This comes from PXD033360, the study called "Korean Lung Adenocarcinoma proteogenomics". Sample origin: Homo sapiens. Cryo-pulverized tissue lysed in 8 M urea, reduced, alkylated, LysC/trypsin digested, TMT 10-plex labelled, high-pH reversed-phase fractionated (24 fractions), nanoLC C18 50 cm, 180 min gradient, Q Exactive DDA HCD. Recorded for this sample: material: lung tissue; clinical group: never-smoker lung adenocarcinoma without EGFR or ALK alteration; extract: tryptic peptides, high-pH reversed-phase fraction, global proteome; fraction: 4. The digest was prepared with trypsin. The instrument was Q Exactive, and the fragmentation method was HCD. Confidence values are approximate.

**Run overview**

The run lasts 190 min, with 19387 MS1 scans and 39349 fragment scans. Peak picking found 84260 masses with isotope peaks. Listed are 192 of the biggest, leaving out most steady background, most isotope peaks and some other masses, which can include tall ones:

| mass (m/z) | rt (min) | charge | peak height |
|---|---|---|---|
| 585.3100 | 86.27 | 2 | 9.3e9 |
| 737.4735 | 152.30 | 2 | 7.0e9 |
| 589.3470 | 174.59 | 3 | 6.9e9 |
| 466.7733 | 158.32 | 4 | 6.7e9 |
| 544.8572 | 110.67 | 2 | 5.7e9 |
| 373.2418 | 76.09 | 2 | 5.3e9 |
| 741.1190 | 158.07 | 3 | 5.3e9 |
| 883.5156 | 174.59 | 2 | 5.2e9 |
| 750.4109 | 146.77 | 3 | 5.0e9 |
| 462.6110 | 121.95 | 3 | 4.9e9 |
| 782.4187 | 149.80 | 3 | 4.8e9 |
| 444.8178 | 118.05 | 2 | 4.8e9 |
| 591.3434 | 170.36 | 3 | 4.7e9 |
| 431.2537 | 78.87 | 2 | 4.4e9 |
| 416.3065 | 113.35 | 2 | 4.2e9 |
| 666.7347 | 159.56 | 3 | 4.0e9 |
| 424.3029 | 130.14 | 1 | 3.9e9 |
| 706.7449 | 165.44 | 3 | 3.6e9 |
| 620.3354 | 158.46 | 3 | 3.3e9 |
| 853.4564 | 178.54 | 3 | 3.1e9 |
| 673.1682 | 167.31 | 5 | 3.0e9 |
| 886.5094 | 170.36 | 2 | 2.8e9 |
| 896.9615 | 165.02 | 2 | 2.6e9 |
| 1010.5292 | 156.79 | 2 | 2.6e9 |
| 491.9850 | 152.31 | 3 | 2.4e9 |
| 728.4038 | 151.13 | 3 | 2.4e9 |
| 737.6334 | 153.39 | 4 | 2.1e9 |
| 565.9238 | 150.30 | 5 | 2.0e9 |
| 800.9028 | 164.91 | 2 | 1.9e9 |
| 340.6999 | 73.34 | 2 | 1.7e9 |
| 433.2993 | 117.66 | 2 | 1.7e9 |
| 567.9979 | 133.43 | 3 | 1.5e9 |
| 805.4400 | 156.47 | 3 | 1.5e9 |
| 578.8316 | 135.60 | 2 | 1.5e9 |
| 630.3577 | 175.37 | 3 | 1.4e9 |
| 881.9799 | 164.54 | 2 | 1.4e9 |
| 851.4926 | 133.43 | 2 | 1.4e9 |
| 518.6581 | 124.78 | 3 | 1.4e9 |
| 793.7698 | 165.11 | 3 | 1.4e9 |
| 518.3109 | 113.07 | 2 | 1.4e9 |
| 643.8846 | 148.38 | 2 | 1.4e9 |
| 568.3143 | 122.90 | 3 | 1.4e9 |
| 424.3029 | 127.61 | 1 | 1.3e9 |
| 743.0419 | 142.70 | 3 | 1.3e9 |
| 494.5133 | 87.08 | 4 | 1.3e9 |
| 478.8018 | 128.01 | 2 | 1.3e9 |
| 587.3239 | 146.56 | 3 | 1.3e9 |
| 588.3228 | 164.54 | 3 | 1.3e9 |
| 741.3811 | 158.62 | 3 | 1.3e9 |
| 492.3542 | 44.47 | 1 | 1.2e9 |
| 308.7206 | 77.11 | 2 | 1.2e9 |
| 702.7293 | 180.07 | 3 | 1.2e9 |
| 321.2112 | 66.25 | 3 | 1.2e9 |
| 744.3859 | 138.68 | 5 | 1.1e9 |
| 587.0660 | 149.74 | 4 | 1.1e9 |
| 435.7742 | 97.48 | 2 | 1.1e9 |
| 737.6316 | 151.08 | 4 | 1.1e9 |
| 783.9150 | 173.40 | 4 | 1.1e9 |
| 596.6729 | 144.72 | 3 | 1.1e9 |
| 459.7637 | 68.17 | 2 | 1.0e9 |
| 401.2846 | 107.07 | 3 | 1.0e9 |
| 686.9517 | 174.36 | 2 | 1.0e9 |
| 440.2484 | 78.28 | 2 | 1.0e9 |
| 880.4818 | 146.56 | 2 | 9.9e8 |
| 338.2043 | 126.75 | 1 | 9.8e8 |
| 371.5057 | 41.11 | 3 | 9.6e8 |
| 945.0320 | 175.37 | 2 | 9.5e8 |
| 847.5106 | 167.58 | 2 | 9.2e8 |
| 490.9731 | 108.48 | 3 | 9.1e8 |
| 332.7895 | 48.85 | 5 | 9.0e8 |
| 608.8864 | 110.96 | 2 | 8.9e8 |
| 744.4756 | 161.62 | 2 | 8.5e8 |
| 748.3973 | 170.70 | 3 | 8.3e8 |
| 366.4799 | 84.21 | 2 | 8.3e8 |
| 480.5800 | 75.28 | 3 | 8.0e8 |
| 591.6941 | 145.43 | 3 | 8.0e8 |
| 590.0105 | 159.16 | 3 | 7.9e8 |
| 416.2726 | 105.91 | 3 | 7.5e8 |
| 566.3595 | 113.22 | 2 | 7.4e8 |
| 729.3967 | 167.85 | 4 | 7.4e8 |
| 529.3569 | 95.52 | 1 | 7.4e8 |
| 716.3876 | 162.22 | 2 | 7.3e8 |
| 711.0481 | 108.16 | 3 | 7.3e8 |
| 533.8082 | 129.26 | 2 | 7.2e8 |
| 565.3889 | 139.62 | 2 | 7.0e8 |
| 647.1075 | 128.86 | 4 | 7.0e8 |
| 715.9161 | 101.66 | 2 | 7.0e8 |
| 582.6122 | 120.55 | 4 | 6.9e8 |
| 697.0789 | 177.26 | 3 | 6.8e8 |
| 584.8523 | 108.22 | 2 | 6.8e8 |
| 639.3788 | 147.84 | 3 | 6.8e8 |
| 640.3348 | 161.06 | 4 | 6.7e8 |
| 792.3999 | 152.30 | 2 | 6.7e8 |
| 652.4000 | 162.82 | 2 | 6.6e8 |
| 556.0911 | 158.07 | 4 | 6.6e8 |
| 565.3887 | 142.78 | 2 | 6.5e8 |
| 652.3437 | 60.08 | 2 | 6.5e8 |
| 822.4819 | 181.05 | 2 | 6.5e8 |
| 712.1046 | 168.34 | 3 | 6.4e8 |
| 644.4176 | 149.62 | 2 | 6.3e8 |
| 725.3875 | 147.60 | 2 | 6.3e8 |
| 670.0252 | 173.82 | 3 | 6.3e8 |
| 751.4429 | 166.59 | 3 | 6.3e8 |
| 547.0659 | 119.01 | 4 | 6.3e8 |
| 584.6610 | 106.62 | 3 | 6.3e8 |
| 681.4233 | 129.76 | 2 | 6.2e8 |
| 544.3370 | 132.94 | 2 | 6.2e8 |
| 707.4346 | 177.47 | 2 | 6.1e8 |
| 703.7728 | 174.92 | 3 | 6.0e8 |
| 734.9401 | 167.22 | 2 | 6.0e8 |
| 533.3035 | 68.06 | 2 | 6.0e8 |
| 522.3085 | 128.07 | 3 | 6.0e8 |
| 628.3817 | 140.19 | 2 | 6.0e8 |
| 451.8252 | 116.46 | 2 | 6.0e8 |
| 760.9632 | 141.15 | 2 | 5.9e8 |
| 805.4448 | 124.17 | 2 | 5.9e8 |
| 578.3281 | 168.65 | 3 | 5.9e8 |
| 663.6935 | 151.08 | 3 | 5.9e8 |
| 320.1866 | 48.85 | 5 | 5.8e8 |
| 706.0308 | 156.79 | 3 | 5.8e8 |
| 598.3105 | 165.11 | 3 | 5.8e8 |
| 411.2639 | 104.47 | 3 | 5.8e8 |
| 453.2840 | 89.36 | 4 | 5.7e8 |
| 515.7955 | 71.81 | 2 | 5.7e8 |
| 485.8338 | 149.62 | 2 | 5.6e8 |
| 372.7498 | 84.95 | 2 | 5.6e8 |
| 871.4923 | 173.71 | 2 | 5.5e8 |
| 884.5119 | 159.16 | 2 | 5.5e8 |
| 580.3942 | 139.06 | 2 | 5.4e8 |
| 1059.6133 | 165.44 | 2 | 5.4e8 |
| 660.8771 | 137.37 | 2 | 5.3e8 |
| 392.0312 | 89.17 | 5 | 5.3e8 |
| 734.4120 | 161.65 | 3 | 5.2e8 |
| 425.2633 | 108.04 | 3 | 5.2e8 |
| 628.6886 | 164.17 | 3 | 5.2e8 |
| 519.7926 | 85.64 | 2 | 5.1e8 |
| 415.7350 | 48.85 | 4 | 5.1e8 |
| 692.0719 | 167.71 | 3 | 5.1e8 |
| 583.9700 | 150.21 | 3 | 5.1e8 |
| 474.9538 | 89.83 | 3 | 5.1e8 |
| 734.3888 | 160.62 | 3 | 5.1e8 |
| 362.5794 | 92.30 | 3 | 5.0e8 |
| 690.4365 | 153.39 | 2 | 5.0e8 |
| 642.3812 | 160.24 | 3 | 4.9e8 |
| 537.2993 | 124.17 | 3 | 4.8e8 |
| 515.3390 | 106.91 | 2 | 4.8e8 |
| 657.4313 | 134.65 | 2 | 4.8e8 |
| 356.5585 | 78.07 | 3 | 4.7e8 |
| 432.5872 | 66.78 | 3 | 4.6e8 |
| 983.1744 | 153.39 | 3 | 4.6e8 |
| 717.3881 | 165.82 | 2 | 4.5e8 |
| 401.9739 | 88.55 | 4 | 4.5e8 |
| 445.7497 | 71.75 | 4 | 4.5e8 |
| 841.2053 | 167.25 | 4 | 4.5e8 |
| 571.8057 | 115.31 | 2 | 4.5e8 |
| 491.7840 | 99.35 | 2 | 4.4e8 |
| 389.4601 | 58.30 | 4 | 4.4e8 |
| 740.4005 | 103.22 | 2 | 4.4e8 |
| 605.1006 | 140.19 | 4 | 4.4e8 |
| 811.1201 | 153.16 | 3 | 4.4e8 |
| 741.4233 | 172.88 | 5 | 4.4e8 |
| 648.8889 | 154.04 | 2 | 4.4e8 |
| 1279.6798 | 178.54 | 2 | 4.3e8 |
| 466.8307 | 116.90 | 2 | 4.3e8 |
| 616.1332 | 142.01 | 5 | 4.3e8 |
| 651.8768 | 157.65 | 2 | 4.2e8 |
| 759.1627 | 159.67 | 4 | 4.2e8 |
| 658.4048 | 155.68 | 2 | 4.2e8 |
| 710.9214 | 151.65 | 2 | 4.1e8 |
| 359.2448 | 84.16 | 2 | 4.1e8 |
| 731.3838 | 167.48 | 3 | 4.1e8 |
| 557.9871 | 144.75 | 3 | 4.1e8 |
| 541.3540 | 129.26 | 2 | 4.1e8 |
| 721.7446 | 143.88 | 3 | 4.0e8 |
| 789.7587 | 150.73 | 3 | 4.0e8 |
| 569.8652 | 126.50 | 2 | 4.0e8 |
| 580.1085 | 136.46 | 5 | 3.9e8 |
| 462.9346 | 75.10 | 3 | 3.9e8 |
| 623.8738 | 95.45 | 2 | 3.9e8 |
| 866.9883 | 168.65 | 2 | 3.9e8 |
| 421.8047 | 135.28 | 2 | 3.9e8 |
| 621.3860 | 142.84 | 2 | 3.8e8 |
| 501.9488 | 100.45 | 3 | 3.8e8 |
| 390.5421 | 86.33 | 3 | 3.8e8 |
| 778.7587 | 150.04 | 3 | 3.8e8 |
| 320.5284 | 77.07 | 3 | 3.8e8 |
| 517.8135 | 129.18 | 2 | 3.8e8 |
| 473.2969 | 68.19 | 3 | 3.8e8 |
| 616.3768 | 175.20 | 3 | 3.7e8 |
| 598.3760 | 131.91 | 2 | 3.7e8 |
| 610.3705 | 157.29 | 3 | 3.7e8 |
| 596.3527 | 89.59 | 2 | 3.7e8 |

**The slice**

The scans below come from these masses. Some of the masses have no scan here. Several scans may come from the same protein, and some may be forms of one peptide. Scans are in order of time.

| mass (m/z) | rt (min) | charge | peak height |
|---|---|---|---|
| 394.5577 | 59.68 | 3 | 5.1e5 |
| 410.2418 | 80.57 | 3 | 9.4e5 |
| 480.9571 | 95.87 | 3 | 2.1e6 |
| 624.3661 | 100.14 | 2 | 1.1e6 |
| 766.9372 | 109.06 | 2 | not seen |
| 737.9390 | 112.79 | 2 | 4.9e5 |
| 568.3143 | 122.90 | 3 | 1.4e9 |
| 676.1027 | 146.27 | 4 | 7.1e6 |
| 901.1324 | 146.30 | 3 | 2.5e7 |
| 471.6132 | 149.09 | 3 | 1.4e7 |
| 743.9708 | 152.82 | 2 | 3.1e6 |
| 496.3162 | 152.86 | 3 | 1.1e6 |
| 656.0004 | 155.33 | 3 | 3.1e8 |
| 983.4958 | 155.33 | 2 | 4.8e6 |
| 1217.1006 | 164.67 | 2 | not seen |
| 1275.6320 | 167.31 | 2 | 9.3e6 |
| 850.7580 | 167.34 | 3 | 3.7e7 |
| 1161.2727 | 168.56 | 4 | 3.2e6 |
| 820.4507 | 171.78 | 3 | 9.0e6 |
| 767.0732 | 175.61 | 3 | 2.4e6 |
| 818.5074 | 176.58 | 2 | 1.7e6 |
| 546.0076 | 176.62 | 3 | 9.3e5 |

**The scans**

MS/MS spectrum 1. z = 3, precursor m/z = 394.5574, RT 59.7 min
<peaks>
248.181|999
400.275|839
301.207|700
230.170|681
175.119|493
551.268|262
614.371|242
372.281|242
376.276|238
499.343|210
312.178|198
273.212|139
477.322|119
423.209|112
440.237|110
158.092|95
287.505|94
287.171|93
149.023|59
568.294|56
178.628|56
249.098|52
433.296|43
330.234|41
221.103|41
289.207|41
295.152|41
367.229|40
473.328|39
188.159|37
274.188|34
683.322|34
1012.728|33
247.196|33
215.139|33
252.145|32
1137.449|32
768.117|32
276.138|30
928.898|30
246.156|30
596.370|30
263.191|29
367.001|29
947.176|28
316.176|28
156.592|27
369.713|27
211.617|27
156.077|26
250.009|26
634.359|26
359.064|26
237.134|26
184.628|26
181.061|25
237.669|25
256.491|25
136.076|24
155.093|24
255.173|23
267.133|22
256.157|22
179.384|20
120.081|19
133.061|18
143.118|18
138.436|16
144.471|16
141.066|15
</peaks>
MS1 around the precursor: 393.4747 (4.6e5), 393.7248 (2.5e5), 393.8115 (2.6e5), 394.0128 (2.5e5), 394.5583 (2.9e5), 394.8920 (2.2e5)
Sequences that fit:
  (+229.16)-AVVDQQHR, probability 99%
Protein: Immunoglobulin superfamily member 10 (IGSF10, Q6WRI0)
Fragment matches:
156.59,y2++
158.09,y1-NH3
175.12,y1
230.17,intact tag
273.21,a1
276.14,y4-NH3++
295.15,y2-NH3
301.21,b1
312.18,y2
372.28,a2
400.28,b2
423.21,y3-NH3
440.24,y3
499.34,b3
551.27,y4-NH3
568.29,y4
614.37,b4
683.32,y5

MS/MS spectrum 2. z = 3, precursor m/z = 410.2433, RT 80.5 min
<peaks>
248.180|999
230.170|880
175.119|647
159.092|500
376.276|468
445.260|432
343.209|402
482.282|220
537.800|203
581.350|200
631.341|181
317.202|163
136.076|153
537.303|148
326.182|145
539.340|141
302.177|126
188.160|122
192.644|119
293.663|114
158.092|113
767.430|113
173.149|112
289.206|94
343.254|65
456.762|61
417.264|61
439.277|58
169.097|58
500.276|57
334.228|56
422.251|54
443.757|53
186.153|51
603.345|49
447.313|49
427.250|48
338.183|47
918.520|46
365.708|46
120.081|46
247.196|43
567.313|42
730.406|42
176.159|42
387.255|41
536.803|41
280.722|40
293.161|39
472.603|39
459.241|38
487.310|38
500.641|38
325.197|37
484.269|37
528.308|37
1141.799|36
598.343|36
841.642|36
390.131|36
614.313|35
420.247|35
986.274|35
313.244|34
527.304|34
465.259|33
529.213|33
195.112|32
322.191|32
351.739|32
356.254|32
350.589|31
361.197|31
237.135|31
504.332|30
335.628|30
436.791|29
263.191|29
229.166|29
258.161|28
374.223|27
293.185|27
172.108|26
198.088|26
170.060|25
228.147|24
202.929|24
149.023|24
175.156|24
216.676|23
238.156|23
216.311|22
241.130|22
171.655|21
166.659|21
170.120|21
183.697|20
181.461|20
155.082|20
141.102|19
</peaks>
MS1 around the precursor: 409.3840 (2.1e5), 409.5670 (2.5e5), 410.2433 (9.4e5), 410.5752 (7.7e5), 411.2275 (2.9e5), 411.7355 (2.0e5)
Sequences that fit:
  (+229.16)-SQWVRPAR, probability 95%
Protein: Protein FAM83A (FAM83A, Q86UY5)
Fragment matches:
158.09,y1-NH3
159.09,W immonium
172.11,y3++
175.12,y1
228.15,y2-H2O
230.17,intact tag
289.21,a1
317.20,b1
325.20,y3-H2O
326.18,y3-NH3
343.21,y3
417.26,a2
427.25,b2-H2O
443.76,b5++
445.26,b2
456.76,y7++
482.28,y4-NH3
581.35,y5-NH3
603.35,a3
614.31,b3-NH3
631.34,b3
730.41,b4
767.43,y6-NH3

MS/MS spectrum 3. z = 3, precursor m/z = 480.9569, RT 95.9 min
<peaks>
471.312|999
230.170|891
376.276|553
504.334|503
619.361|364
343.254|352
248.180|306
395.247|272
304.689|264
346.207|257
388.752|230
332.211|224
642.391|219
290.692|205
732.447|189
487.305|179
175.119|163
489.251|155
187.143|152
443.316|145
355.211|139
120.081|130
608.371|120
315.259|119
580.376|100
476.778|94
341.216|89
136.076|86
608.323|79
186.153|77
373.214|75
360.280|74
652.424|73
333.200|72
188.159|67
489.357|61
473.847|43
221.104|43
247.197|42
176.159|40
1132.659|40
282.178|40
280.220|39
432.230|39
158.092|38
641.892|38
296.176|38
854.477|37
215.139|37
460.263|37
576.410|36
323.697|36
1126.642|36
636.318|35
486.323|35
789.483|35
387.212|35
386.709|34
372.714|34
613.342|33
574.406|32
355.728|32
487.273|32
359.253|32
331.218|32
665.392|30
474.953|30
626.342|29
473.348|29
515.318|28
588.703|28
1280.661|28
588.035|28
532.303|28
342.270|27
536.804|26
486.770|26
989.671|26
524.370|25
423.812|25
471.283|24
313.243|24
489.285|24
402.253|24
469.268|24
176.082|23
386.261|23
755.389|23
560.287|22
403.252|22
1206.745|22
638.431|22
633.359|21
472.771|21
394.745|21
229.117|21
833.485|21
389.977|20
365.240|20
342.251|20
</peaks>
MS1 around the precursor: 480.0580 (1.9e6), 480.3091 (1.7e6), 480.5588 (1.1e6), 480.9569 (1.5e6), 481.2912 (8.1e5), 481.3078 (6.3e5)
Sequences that fit:
  (+229.16)-LQHTLDQK(+229.16), probability 99%
Protein: E3 ubiquitin-protein ligase TRIM13 (TRIM13, O60858)
Fragment matches:
187.14,TL-CO internal
215.14,TL internal
229.12,LD internal
230.17,intact tag
296.18,b3-NH3++
304.69,b3++
315.26,a1
343.25,b1
346.21,b4-H2O++
355.21,b4++
359.25,y1-NH3
376.28,y1
443.32,a2
460.26,b6-H2O++
469.27,b6++
471.31,b2
474.95,precursor-H2O+++
476.78,y6-H2O++
486.32,y2-H2O
487.31,y2-NH3
504.33,y2
580.38,a3
608.37,b3
619.36,y3
732.45,y4
833.49,y5

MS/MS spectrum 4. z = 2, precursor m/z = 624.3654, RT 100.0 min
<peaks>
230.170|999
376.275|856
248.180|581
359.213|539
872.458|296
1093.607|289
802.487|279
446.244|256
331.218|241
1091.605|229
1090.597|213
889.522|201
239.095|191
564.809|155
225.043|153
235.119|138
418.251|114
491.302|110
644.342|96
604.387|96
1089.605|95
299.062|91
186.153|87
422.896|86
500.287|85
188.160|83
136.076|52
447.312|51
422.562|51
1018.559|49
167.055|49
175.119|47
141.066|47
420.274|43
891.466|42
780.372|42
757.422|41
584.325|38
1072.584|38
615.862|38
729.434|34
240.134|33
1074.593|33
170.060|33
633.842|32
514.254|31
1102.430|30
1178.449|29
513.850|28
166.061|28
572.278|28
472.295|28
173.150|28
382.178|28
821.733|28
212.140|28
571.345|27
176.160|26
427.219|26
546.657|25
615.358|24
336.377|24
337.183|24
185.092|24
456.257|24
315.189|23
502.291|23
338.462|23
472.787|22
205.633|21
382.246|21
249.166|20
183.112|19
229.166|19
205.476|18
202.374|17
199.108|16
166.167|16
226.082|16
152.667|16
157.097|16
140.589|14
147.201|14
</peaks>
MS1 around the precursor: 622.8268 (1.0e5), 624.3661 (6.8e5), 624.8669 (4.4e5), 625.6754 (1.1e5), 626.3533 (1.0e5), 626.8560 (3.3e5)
Sequences that fit:
  (+229.16)-ESPTLDK(+229.16), probability 90%
Protein: Guanine nucleotide exchange factor for Rab-3A (RAB3IL1, Q8TBN0)
Fragment matches:
230.17,intact tag
331.22,a1
359.21,b1
376.28,y1
418.25,a2
427.22,PTLD internal
446.24,b2
491.30,y2
604.39,y3
615.36,precursor-H2O++
644.34,b4
729.43,a5
757.42,b5
802.49,y5
872.46,b6
889.52,y6

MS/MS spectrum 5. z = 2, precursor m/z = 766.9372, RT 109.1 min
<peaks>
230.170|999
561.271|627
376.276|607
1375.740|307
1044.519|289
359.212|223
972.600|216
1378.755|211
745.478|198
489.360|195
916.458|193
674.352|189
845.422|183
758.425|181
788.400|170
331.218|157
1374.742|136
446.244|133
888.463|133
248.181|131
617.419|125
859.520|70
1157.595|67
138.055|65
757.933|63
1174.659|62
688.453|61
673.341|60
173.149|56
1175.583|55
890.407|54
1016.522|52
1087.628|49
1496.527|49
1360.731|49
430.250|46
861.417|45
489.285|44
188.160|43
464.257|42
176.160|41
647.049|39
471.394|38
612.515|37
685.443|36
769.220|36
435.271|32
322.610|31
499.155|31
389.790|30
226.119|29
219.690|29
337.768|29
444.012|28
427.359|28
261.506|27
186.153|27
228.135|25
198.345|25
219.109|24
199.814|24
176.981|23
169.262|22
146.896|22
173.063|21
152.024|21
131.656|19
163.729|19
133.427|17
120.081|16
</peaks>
Sequences that fit:
  (+229.16)-ESDLNGAQIK(+229.16), probability 99%
Protein: Lamin-B1 (LMNB1, P20700)
Fragment matches:
228.14,LN internal
230.17,intact tag
331.22,a1
359.21,b1
376.28,y1
446.24,b2
489.36,y2
561.27,b3
617.42,y3
674.35,b4
688.45,y4
745.48,y5
757.93,precursor-H2O++
758.43,precursor-NH3++
788.40,b5
845.42,b6
859.52,y6
888.46,a7
916.46,b7
972.60,y7
1016.52,a8
1044.52,b8
1087.63,y8
1157.60,b9
1174.66,y9

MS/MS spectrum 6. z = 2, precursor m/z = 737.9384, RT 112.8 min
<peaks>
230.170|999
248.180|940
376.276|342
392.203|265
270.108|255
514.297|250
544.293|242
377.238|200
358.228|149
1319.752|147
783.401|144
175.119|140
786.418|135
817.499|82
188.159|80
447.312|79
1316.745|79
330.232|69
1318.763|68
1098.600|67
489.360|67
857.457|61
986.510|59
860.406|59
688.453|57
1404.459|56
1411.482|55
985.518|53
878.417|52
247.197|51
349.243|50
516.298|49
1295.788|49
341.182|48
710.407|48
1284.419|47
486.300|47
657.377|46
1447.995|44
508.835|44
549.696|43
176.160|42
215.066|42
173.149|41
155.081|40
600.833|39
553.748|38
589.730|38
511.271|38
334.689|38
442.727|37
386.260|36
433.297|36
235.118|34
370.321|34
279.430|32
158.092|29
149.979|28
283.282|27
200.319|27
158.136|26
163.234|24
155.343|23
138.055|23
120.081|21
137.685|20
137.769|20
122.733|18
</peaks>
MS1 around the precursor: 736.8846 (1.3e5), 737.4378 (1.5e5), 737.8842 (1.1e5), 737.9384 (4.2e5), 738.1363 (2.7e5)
Sequences that fit:
  (+229.16)-QGEIEAQIK(+229.16) isolated at M+1, probability 99%
Protein: Dystrophin (DMD, P11532)
Fragment matches:
230.17,intact tag
330.23,a1
358.23,b1
376.28,y1
489.36,y2
516.30,a3
544.29,b3
657.38,b4
688.45,y4
786.42,b5
817.50,y5
857.46,b6
985.52,b7
1098.60,b8

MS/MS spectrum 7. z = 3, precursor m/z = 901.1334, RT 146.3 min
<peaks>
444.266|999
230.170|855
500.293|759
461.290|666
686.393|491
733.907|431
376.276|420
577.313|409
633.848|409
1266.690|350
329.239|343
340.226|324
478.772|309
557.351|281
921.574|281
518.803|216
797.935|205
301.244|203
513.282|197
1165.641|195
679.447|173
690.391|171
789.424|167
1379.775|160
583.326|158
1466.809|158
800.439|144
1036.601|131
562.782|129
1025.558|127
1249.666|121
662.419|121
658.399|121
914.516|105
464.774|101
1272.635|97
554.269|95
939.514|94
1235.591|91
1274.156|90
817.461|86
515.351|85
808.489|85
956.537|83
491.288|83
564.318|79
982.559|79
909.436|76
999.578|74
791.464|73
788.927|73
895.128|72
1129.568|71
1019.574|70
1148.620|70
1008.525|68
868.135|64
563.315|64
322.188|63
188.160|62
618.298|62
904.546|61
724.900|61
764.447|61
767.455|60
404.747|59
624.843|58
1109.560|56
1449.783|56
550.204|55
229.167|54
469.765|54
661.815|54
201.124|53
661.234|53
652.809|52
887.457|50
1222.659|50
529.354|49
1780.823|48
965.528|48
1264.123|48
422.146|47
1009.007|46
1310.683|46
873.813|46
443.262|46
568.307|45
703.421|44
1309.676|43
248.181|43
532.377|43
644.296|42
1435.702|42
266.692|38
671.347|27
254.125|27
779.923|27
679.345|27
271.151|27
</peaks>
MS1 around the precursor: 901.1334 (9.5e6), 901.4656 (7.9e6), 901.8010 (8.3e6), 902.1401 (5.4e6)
Sequences that fit:
  (+229.16)-VDLENRC(+47.98)QSLTEDLEFRK(+229.16), probability 90%
Protein: Lamin-B1 (LMNB1, P20700)
Fragment matches:
201.12,SL internal
230.17,intact tag
266.69,y2++
271.15,NR internal
301.24,a1
329.24,b1
340.23,y3++
376.28,y1
404.75,y4++
422.15,NRC(+47.98) internal
444.27,b2
461.29,y5++
469.77,b6-H2O++
478.77,b6++
513.28,LENR internal
515.35,y2-NH3
518.80,y6++
529.35,a3
532.38,y2
550.20,NRC(+47.98)Q internal
554.27,b7++
557.35,b3
583.33,y7++
618.30,b8++
624.84,y8-H2O++
633.85,y8++
652.81,b9-H2O++
658.40,a4
661.82,b9++
662.42,y3-NH3
679.45,y3
686.39,b4
690.39,y9++
724.90,y10-H2O++
733.91,y10++
788.93,y11-H2O++
789.42,y11-NH3++
791.46,y4-NH3
797.94,y11++
800.44,b5
808.49,y4
895.13,precursor-H2O+++
904.55,y5-NH3
921.57,y5
939.51,b6-NH3
956.54,b6
1019.57,y6-NH3
1036.60,y6
1129.57,y16++
1148.62,y7-NH3
1165.64,y7
1235.59,b8
1249.67,y8-NH3
1266.69,y8
1379.78,y9
1435.70,b10
1449.78,y10-NH3
1466.81,y10
1780.82,b13

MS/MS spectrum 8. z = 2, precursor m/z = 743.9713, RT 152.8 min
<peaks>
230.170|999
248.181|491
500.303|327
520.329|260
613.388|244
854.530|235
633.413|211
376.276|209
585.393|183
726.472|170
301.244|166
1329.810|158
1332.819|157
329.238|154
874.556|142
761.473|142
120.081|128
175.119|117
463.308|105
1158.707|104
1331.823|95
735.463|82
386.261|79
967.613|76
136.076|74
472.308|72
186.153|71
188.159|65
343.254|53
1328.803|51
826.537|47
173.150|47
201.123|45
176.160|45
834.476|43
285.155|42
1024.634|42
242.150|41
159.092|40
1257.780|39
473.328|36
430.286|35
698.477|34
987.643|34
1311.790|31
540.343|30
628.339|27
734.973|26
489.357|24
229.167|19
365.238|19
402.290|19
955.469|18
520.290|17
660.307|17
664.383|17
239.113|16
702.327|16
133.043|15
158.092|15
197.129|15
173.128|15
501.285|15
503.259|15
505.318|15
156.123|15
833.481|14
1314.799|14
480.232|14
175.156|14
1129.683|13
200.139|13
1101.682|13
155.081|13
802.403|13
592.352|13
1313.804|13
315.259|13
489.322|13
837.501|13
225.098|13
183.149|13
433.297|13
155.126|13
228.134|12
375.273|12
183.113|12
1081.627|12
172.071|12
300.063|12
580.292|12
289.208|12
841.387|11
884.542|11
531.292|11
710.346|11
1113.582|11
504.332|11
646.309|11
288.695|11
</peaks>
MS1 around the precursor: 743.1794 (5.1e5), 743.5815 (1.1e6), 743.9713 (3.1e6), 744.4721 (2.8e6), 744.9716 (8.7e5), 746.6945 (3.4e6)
Sequences that fit:
  (+229.16)-VGNILQLGSK(+229.16), probability 99%
Protein: Dystrophin (DMD, P11532)
Fragment matches:
172.07,GN internal
200.14,NI-CO internal
228.13,NI internal
230.17,intact tag
242.15,LQ internal
285.16,GNI internal
301.24,a1
329.24,b1
376.28,y1
386.26,b2
463.31,y2
472.31,a3
500.30,b3
520.33,y3
585.39,a4
613.39,b4
633.41,y4
698.48,a5
726.47,b5
734.97,precursor-H2O++
735.46,precursor-NH3++
761.47,y5
826.54,a6
837.50,b6-NH3
854.53,b6
874.56,y6
967.61,b7
987.64,y7
1024.63,b8
1101.68,y8
1158.71,y9

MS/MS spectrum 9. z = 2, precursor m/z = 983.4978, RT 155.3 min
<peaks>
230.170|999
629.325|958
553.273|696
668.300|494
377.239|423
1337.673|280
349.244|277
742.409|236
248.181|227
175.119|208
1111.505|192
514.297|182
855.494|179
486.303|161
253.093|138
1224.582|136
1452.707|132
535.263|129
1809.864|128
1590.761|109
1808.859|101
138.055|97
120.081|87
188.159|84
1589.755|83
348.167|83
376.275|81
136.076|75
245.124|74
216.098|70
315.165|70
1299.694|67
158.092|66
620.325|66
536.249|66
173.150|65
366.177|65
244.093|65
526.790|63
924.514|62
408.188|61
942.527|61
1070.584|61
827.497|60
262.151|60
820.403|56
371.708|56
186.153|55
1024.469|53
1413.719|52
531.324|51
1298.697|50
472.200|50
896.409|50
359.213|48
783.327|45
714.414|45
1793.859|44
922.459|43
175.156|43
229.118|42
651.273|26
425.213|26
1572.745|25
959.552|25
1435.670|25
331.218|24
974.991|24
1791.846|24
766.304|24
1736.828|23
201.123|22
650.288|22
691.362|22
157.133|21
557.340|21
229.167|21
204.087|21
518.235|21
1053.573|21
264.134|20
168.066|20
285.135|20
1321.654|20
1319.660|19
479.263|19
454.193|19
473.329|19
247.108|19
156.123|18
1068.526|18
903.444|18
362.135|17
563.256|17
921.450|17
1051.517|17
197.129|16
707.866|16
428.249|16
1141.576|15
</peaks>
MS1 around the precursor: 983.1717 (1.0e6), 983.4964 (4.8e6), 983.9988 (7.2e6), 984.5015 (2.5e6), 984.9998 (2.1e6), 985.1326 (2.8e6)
Sequences that fit:
  (+229.16)-FHDLLSQLDDQYSR, probability 99%
Protein: Signal transducer and activator of transcription 1-alpha/beta (STAT1, P42224)
Fragment matches:
120.08,F immonium
136.08,Y immonium
158.09,y1-NH3
175.12,y1
201.12,LS internal
216.10,SQ internal
229.12,DL internal
230.17,intact tag
244.09,DQ internal
245.12,y2-NH3
253.09,HD internal
262.15,y2
349.24,a1
366.18,HDL internal
377.24,b1
408.19,y3-NH3
425.21,y3
472.20,QLDD internal
479.26,HDLL internal
486.30,a2
514.30,b2
526.79,b7-H2O++
535.26,y4-H2O
536.25,y4-NH3
553.27,y4
629.33,b3
650.29,y5-H2O
651.27,y5-NH3
668.30,y5
714.41,a4
742.41,b4
766.30,y6-NH3
783.33,y6
827.50,a5
855.49,b5
896.41,y7
924.51,b6-H2O
942.53,b6
974.99,precursor-NH3++
1024.47,y8
1070.58,b7
1111.51,y9
1224.58,y10
1298.70,b9
1299.69,b9 iso1
1319.66,y11-H2O
1337.67,y11
1413.72,b10
1435.67,y12-NH3
1452.71,y12
1589.76,y13
1590.76,y13 iso1

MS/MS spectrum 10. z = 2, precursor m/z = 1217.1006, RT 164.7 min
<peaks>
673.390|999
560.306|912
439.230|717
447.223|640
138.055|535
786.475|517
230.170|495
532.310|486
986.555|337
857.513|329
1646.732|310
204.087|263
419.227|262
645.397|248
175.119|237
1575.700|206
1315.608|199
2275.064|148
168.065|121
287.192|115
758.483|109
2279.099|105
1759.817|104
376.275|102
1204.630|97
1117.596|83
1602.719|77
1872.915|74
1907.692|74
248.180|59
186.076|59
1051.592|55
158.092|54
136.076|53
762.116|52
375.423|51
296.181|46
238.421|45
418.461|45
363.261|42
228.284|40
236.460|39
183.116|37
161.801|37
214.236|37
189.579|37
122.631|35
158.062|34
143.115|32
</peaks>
Sequences that fit:
  (+229.16)-GC(+57.02)LLIAEMSSTGSLATGDYTR isolated at M+1, probability 99%
Protein: Uridine 5'-monophosphate synthase (UMPS, P11172)
Fragment matches:
136.08,Y immonium
158.09,y1-NH3
175.12,y1
230.17,intact tag
287.19,b1
419.23,a2
439.23,y3
447.22,b2
532.31,a3
560.31,b3
645.40,a4
673.39,b4
758.48,a5
786.48,b5
857.51,b6
986.56,b7
1117.60,b8
1204.63,b9
1315.61,y13
1575.70,y15
1646.73,y16
1759.82,y17
1872.92,y18

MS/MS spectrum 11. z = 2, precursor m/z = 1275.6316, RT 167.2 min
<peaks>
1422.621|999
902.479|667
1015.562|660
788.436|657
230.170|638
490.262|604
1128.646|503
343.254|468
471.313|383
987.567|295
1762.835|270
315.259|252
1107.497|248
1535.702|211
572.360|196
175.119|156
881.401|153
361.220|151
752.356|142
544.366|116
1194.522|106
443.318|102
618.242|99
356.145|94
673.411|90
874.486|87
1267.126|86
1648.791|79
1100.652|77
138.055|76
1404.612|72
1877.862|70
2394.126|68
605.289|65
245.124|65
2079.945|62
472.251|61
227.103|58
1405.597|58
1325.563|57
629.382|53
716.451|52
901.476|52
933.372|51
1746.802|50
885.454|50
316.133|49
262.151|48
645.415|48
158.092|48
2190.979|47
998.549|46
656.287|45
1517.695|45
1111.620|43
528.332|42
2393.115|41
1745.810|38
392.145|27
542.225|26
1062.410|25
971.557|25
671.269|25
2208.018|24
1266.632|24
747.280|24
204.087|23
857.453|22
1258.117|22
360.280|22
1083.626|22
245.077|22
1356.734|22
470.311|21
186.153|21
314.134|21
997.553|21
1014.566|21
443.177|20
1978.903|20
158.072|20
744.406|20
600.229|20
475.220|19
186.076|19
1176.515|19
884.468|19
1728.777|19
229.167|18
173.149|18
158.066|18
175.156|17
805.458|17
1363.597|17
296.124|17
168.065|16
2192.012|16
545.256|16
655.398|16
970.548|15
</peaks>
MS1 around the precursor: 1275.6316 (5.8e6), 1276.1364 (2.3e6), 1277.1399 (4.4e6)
Sequences that fit:
  (+229.16)-LQTTDNLLPMSPEEFDEVSR, probability 99%
Protein: Signal transducer and activator of transcription 1-alpha/beta (STAT1, P42224)
Fragment matches:
158.09,y1-NH3
175.12,y1
227.10,PE internal
230.17,intact tag
245.08,DE internal
245.12,y2-NH3
262.15,y2
296.12,SPE-H2O internal
314.13,SPE internal
315.26,a1
316.13,PMS internal
343.25,b1
356.15,PEE internal
361.22,y3
392.15,EFD internal
443.18,SPEE internal
443.32,a2
471.31,b2
472.25,y4-H2O
490.26,y4
542.23,PMSPE internal
544.37,a3
572.36,b3
605.29,y5
618.24,PEEFD internal
645.42,a4
655.40,b4-H2O
671.27,PMSPEE internal
673.41,b4
747.28,PEEFDE internal
752.36,y6
788.44,b5
874.49,a6
881.40,y7
884.47,b6-H2O
885.45,b6-NH3
902.48,b6
987.57,a7
997.55,b7-H2O
1015.56,b7
1100.65,a8
1107.50,y9
1111.62,b8-NH3
1128.65,b8
1176.52,y10-H2O
1194.52,y10
1266.63,precursor-H2O++
1267.13,precursor-NH3++
1325.56,y11
1356.73,b10
1404.61,y12-H2O
1405.60,y12-NH3
1422.62,y12
1517.70,y13-H2O
1535.70,y13
1648.79,y14
1745.81,y15-NH3
1746.80,y15-NH3 iso1
1762.84,y15
1877.86,y16
1978.90,y17
2079.95,y18
2190.98,y19-NH3
2208.02,y19

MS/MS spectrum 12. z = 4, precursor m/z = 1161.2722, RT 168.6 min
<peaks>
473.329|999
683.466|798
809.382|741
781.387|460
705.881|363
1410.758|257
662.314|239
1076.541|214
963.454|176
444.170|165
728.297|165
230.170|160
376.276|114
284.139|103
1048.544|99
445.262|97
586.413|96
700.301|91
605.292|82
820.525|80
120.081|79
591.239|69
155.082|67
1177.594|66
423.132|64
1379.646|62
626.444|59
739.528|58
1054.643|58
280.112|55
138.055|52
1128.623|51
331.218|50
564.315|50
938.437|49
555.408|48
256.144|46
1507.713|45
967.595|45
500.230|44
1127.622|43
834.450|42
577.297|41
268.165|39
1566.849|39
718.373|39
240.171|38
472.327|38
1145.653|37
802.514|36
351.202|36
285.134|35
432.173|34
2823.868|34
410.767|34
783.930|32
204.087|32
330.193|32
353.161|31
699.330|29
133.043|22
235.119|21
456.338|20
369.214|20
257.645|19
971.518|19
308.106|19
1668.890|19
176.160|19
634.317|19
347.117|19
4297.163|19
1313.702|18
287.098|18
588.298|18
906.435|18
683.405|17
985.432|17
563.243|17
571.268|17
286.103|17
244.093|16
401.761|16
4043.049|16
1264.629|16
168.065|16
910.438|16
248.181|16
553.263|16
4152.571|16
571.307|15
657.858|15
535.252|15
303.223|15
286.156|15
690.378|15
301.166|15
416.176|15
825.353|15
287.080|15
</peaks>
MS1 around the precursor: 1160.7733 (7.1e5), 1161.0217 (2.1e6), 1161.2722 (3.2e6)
Sequences that fit: unknown

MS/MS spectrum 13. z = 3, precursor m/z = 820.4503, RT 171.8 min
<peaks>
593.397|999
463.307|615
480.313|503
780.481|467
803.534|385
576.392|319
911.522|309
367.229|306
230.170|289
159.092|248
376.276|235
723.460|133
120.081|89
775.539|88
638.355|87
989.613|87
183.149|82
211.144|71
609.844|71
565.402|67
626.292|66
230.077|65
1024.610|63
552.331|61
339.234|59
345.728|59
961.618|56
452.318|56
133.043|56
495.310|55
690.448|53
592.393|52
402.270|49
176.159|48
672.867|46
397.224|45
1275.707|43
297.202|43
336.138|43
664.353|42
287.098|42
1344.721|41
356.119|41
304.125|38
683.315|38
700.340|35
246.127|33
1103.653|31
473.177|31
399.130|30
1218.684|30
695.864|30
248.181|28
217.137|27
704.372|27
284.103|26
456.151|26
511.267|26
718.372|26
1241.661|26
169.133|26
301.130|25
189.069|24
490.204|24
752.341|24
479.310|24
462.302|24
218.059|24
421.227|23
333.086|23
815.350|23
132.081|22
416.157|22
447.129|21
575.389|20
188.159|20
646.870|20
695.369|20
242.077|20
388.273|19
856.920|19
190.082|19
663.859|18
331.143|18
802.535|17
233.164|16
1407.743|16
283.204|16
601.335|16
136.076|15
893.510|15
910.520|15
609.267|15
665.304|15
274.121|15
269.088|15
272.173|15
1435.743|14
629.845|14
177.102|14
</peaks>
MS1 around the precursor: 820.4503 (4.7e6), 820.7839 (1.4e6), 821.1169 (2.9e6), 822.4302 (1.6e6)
Sequences that fit:
  (+229.16)-HLLPLWNDGC(+57.02)IMGFISK(+229.16), probability 99%
Protein: Signal transducer and activator of transcription 1-alpha/beta (STAT1, P42224)
Fragment matches:
120.08,F immonium
133.04,C(cam) immonium
159.09,W immonium
183.15,LP-CO internal
189.07,MG internal
211.14,LP internal
218.06,GC(+57.02) internal
230.08,ND internal
230.17,intact tag
246.13,C(+57.02)I-CO internal
274.12,C(+57.02)I internal
287.10,NDG internal
297.20,b3++
301.13,WN internal
331.14,GC(+57.02)I internal
333.09,DGC(+57.02) internal
336.14,MGF internal
339.23,a1
345.73,b4++
367.23,b1
376.28,y1
397.22,PLW internal
402.27,b5++
416.16,WND internal
447.13,NDGC(+57.02) internal
452.32,a2
462.30,b2-H2O
463.31,y2
473.18,WNDG internal
480.31,b2
495.31,b6++
511.27,PLWN internal
552.33,b7++
565.40,a3
575.39,b3-H2O
576.39,y3
593.40,b3
601.34,b8-NH3++
609.84,b8++
626.29,PLWND internal
629.85,b9-NH3++
638.36,b9++
683.32,PLWNDG internal
690.45,b4
718.37,b10++
723.46,y4
775.54,a5
780.48,y5
803.53,b5
893.51,y6-H2O
911.52,y6
961.62,a6
989.61,b6
1024.61,y7
1103.65,b7
1218.68,b8
1241.66,y9
1275.71,b9
1407.74,a10
1435.74,b10

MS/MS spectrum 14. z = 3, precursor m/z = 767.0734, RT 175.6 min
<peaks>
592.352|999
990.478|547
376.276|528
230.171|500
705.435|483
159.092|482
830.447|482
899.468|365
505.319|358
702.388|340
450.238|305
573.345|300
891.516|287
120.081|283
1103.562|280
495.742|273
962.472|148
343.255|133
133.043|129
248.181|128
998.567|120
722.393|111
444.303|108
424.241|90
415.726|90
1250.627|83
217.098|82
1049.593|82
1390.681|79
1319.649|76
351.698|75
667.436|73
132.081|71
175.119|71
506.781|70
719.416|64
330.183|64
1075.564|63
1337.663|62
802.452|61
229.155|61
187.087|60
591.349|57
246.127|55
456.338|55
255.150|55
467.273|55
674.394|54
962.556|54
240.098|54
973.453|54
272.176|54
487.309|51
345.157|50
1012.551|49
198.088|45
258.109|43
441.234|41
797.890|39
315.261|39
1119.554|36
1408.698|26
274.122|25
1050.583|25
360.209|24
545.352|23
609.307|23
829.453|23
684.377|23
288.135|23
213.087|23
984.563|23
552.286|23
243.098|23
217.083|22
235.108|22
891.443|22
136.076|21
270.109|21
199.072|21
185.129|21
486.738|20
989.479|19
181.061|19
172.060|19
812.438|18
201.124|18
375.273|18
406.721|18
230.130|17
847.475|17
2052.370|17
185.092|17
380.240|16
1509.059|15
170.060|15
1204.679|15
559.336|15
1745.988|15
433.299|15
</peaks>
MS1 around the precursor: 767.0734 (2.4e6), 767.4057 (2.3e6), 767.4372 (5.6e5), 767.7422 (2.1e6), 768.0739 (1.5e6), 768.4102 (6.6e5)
Sequences that fit:
  (+229.16)-LTEEQC(+57.02)LFSAWLSEK(+229.16), probability 99%
Protein: Dystrophin (DMD, P11532)
Fragment matches:
120.08,F immonium
133.04,C(cam) immonium
159.09,W immonium
199.07,SE-H2O internal
201.12,LS internal
217.08,SE internal
217.10,FS-H2O internal
230.17,intact tag
235.11,FS internal
240.10,EQ-H2O internal
246.13,C(+57.02)L-CO internal
258.11,EQ internal
274.12,C(+57.02)L internal
315.26,a1
343.26,b1
345.16,SAW internal
376.28,y1
444.30,b2
487.31,y2-H2O
505.32,y2
545.35,a3
573.35,b3
592.35,y3
674.39,a4
684.38,b4-H2O
702.39,b4
705.44,y4
802.45,a5
812.44,b5-H2O
830.45,b5
891.52,y5
962.56,y6
973.45,b6-NH3
990.48,b6
1049.59,y7
1075.56,a7
1103.56,b7
1250.63,b8
1319.65,b9-H2O
1337.66,b9
1390.68,b10-H2O
1408.70,b10

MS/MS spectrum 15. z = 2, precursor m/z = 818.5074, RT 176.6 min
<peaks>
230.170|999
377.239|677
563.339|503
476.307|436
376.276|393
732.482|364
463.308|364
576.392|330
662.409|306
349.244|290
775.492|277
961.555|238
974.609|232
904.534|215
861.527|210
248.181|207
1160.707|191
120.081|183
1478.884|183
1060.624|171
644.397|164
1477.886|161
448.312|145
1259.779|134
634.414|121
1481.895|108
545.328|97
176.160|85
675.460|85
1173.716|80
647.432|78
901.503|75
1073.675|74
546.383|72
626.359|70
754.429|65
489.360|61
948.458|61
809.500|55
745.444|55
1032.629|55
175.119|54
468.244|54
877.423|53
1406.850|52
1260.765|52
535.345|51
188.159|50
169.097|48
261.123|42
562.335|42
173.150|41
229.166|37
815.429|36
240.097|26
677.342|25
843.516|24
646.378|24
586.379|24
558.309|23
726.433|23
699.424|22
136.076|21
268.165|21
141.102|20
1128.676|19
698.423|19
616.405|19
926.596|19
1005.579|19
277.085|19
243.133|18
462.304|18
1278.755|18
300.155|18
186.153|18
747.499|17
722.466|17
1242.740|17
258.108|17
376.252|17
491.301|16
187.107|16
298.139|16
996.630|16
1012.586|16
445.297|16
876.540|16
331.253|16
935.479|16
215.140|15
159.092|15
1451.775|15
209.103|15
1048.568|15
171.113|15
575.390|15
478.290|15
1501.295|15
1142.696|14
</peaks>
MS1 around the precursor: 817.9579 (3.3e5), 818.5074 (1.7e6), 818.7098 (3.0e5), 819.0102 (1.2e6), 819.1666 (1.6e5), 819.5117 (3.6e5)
Sequences that fit:
  (+229.16)-FVSVLEGVLSK(+229.16), probability 99%
Protein: Calcium-dependent secretion activator 2 (CADPS2, Q86UW7)
Fragment matches:
120.08,F immonium
169.10,VS-H2O internal
187.11,VS internal
215.14,LE-CO internal
230.17,intact tag
243.13,LE internal
300.16,LEG internal
349.24,a1
376.28,y1
377.24,b1
445.30,y2-H2O
448.31,a2
463.31,y2
476.31,b2
535.35,a3
545.33,b3-H2O
563.34,b3
576.39,y3
634.41,a4
644.40,b4-H2O
662.41,b4
675.46,y4
732.48,y5
747.50,a5
775.49,b5
809.50,precursor-H2O++
843.52,y6-H2O
861.53,y6
876.54,a6
904.53,b6
961.56,b7
974.61,y7
1032.63,a8
1060.62,b8
1073.68,y8
1142.70,y9-H2O
1160.71,y9
1173.72,b9
1242.74,b10-H2O
1259.78,y10

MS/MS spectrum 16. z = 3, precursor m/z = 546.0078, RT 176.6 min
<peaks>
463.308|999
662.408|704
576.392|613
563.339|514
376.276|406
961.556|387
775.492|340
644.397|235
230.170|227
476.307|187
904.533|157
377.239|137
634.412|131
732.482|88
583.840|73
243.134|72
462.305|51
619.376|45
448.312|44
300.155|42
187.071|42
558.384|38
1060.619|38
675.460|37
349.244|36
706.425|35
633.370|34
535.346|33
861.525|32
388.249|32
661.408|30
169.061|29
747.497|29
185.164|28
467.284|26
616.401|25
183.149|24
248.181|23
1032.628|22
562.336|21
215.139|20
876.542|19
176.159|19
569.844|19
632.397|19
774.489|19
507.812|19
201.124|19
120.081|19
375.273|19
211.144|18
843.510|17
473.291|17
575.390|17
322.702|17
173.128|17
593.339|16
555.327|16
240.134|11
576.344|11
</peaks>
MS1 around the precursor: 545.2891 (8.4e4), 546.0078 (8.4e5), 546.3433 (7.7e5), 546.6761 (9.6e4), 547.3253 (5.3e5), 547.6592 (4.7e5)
The same neutral mass as scan 15, at another charge and at about the same time. Shared peaks include that scan's b7, b8, y1, y2, y3, y4, y5 and y6.
Sequences that fit:
  (+229.16)-FVSVLEGVLSK(+229.16), probability 99%
Protein: Calcium-dependent secretion activator 2 (CADPS2, Q86UW7)
Fragment matches:
120.08,F immonium
169.06,EG-H2O internal
173.13,LS-CO internal
187.07,EG internal
201.12,LS internal
215.14,LE-CO internal
230.17,intact tag
243.13,LE internal
300.16,LEG internal
349.24,a1
376.28,y1
377.24,b1
448.31,a2
463.31,y2
476.31,b2
535.35,a3
558.38,y3-H2O
563.34,b3
576.39,y3
634.41,a4
644.40,b4-H2O
662.41,b4
675.46,y4
732.48,y5
747.50,a5
775.49,b5
843.51,y6-H2O
861.53,y6
876.54,a6
904.53,b6
961.56,b7
1032.63,a8
1060.62,b8

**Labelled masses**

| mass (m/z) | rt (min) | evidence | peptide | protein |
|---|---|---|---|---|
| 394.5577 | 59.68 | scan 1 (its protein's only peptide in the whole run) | (+229.16)-AVVDQQHR | IGSF10 (rests on one peptide) |
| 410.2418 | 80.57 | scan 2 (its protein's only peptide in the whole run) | (+229.16)-SQWVRPAR | FAM83A (rests on one peptide) |
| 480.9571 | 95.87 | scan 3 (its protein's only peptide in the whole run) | (+229.16)-LQHTLDQK(+229.16) | TRIM13 (rests on one peptide) |
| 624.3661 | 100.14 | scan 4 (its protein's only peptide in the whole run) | (+229.16)-ESPTLDK(+229.16) | RAB3IL1 (rests on one peptide) |
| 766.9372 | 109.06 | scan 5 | (+229.16)-ESDLNGAQIK(+229.16) | LMNB1 |
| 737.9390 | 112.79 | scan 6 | (+229.16)-QGEIEAQIK(+229.16) isolated at M+1 | DMD |
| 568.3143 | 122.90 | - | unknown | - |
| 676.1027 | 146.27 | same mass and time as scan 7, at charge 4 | (+229.16)-VDLENRC(+47.98)QSLTEDLEFRK(+229.16) | LMNB1 |
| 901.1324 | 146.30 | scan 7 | (+229.16)-VDLENRC(+47.98)QSLTEDLEFRK(+229.16) | LMNB1 |
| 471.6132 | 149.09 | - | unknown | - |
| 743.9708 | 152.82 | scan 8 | (+229.16)-VGNILQLGSK(+229.16) | DMD |
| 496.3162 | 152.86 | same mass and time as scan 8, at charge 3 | (+229.16)-VGNILQLGSK(+229.16) | DMD |
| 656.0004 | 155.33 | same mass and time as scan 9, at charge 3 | (+229.16)-FHDLLSQLDDQYSR | STAT1 |
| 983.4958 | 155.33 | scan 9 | (+229.16)-FHDLLSQLDDQYSR | STAT1 |
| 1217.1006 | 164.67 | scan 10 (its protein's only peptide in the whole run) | (+229.16)-GC(+57.02)LLIAEMSSTGSLATGDYTR isolated at M+1 | UMPS (rests on one peptide) |
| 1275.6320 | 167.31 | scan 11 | (+229.16)-LQTTDNLLPMSPEEFDEVSR | STAT1 |
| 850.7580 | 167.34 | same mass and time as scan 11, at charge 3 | (+229.16)-LQTTDNLLPMSPEEFDEVSR | STAT1 |
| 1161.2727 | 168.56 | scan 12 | unknown | - |
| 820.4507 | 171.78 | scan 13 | (+229.16)-HLLPLWNDGC(+57.02)IMGFISK(+229.16) | STAT1 |
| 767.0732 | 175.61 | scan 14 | (+229.16)-LTEEQC(+57.02)LFSAWLSEK(+229.16) | DMD |
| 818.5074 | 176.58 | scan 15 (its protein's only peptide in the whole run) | (+229.16)-FVSVLEGVLSK(+229.16) | CADPS2 (rests on one peptide) |
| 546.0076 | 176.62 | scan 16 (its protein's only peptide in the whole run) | (+229.16)-FVSVLEGVLSK(+229.16) | CADPS2 (rests on one peptide) |

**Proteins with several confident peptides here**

- Scans 5 and 7: 2 peptides of Lamin-B1 (LMNB1, P20700). These scans cover residues 125-134 and 192-209 of its 586 residues.
- Scans 6, 8 and 14: 3 peptides of Dystrophin (DMD, P11532). These scans cover residues 396-405, 564-578 and 2313-2321 of its 3685 residues.
- Scans 9, 11 and 13: 3 peptides of Signal transducer and activator of transcription 1-alpha/beta (STAT1, P42224). These scans cover residues 57-70, 568-584 and 717-736 of its 750 residues.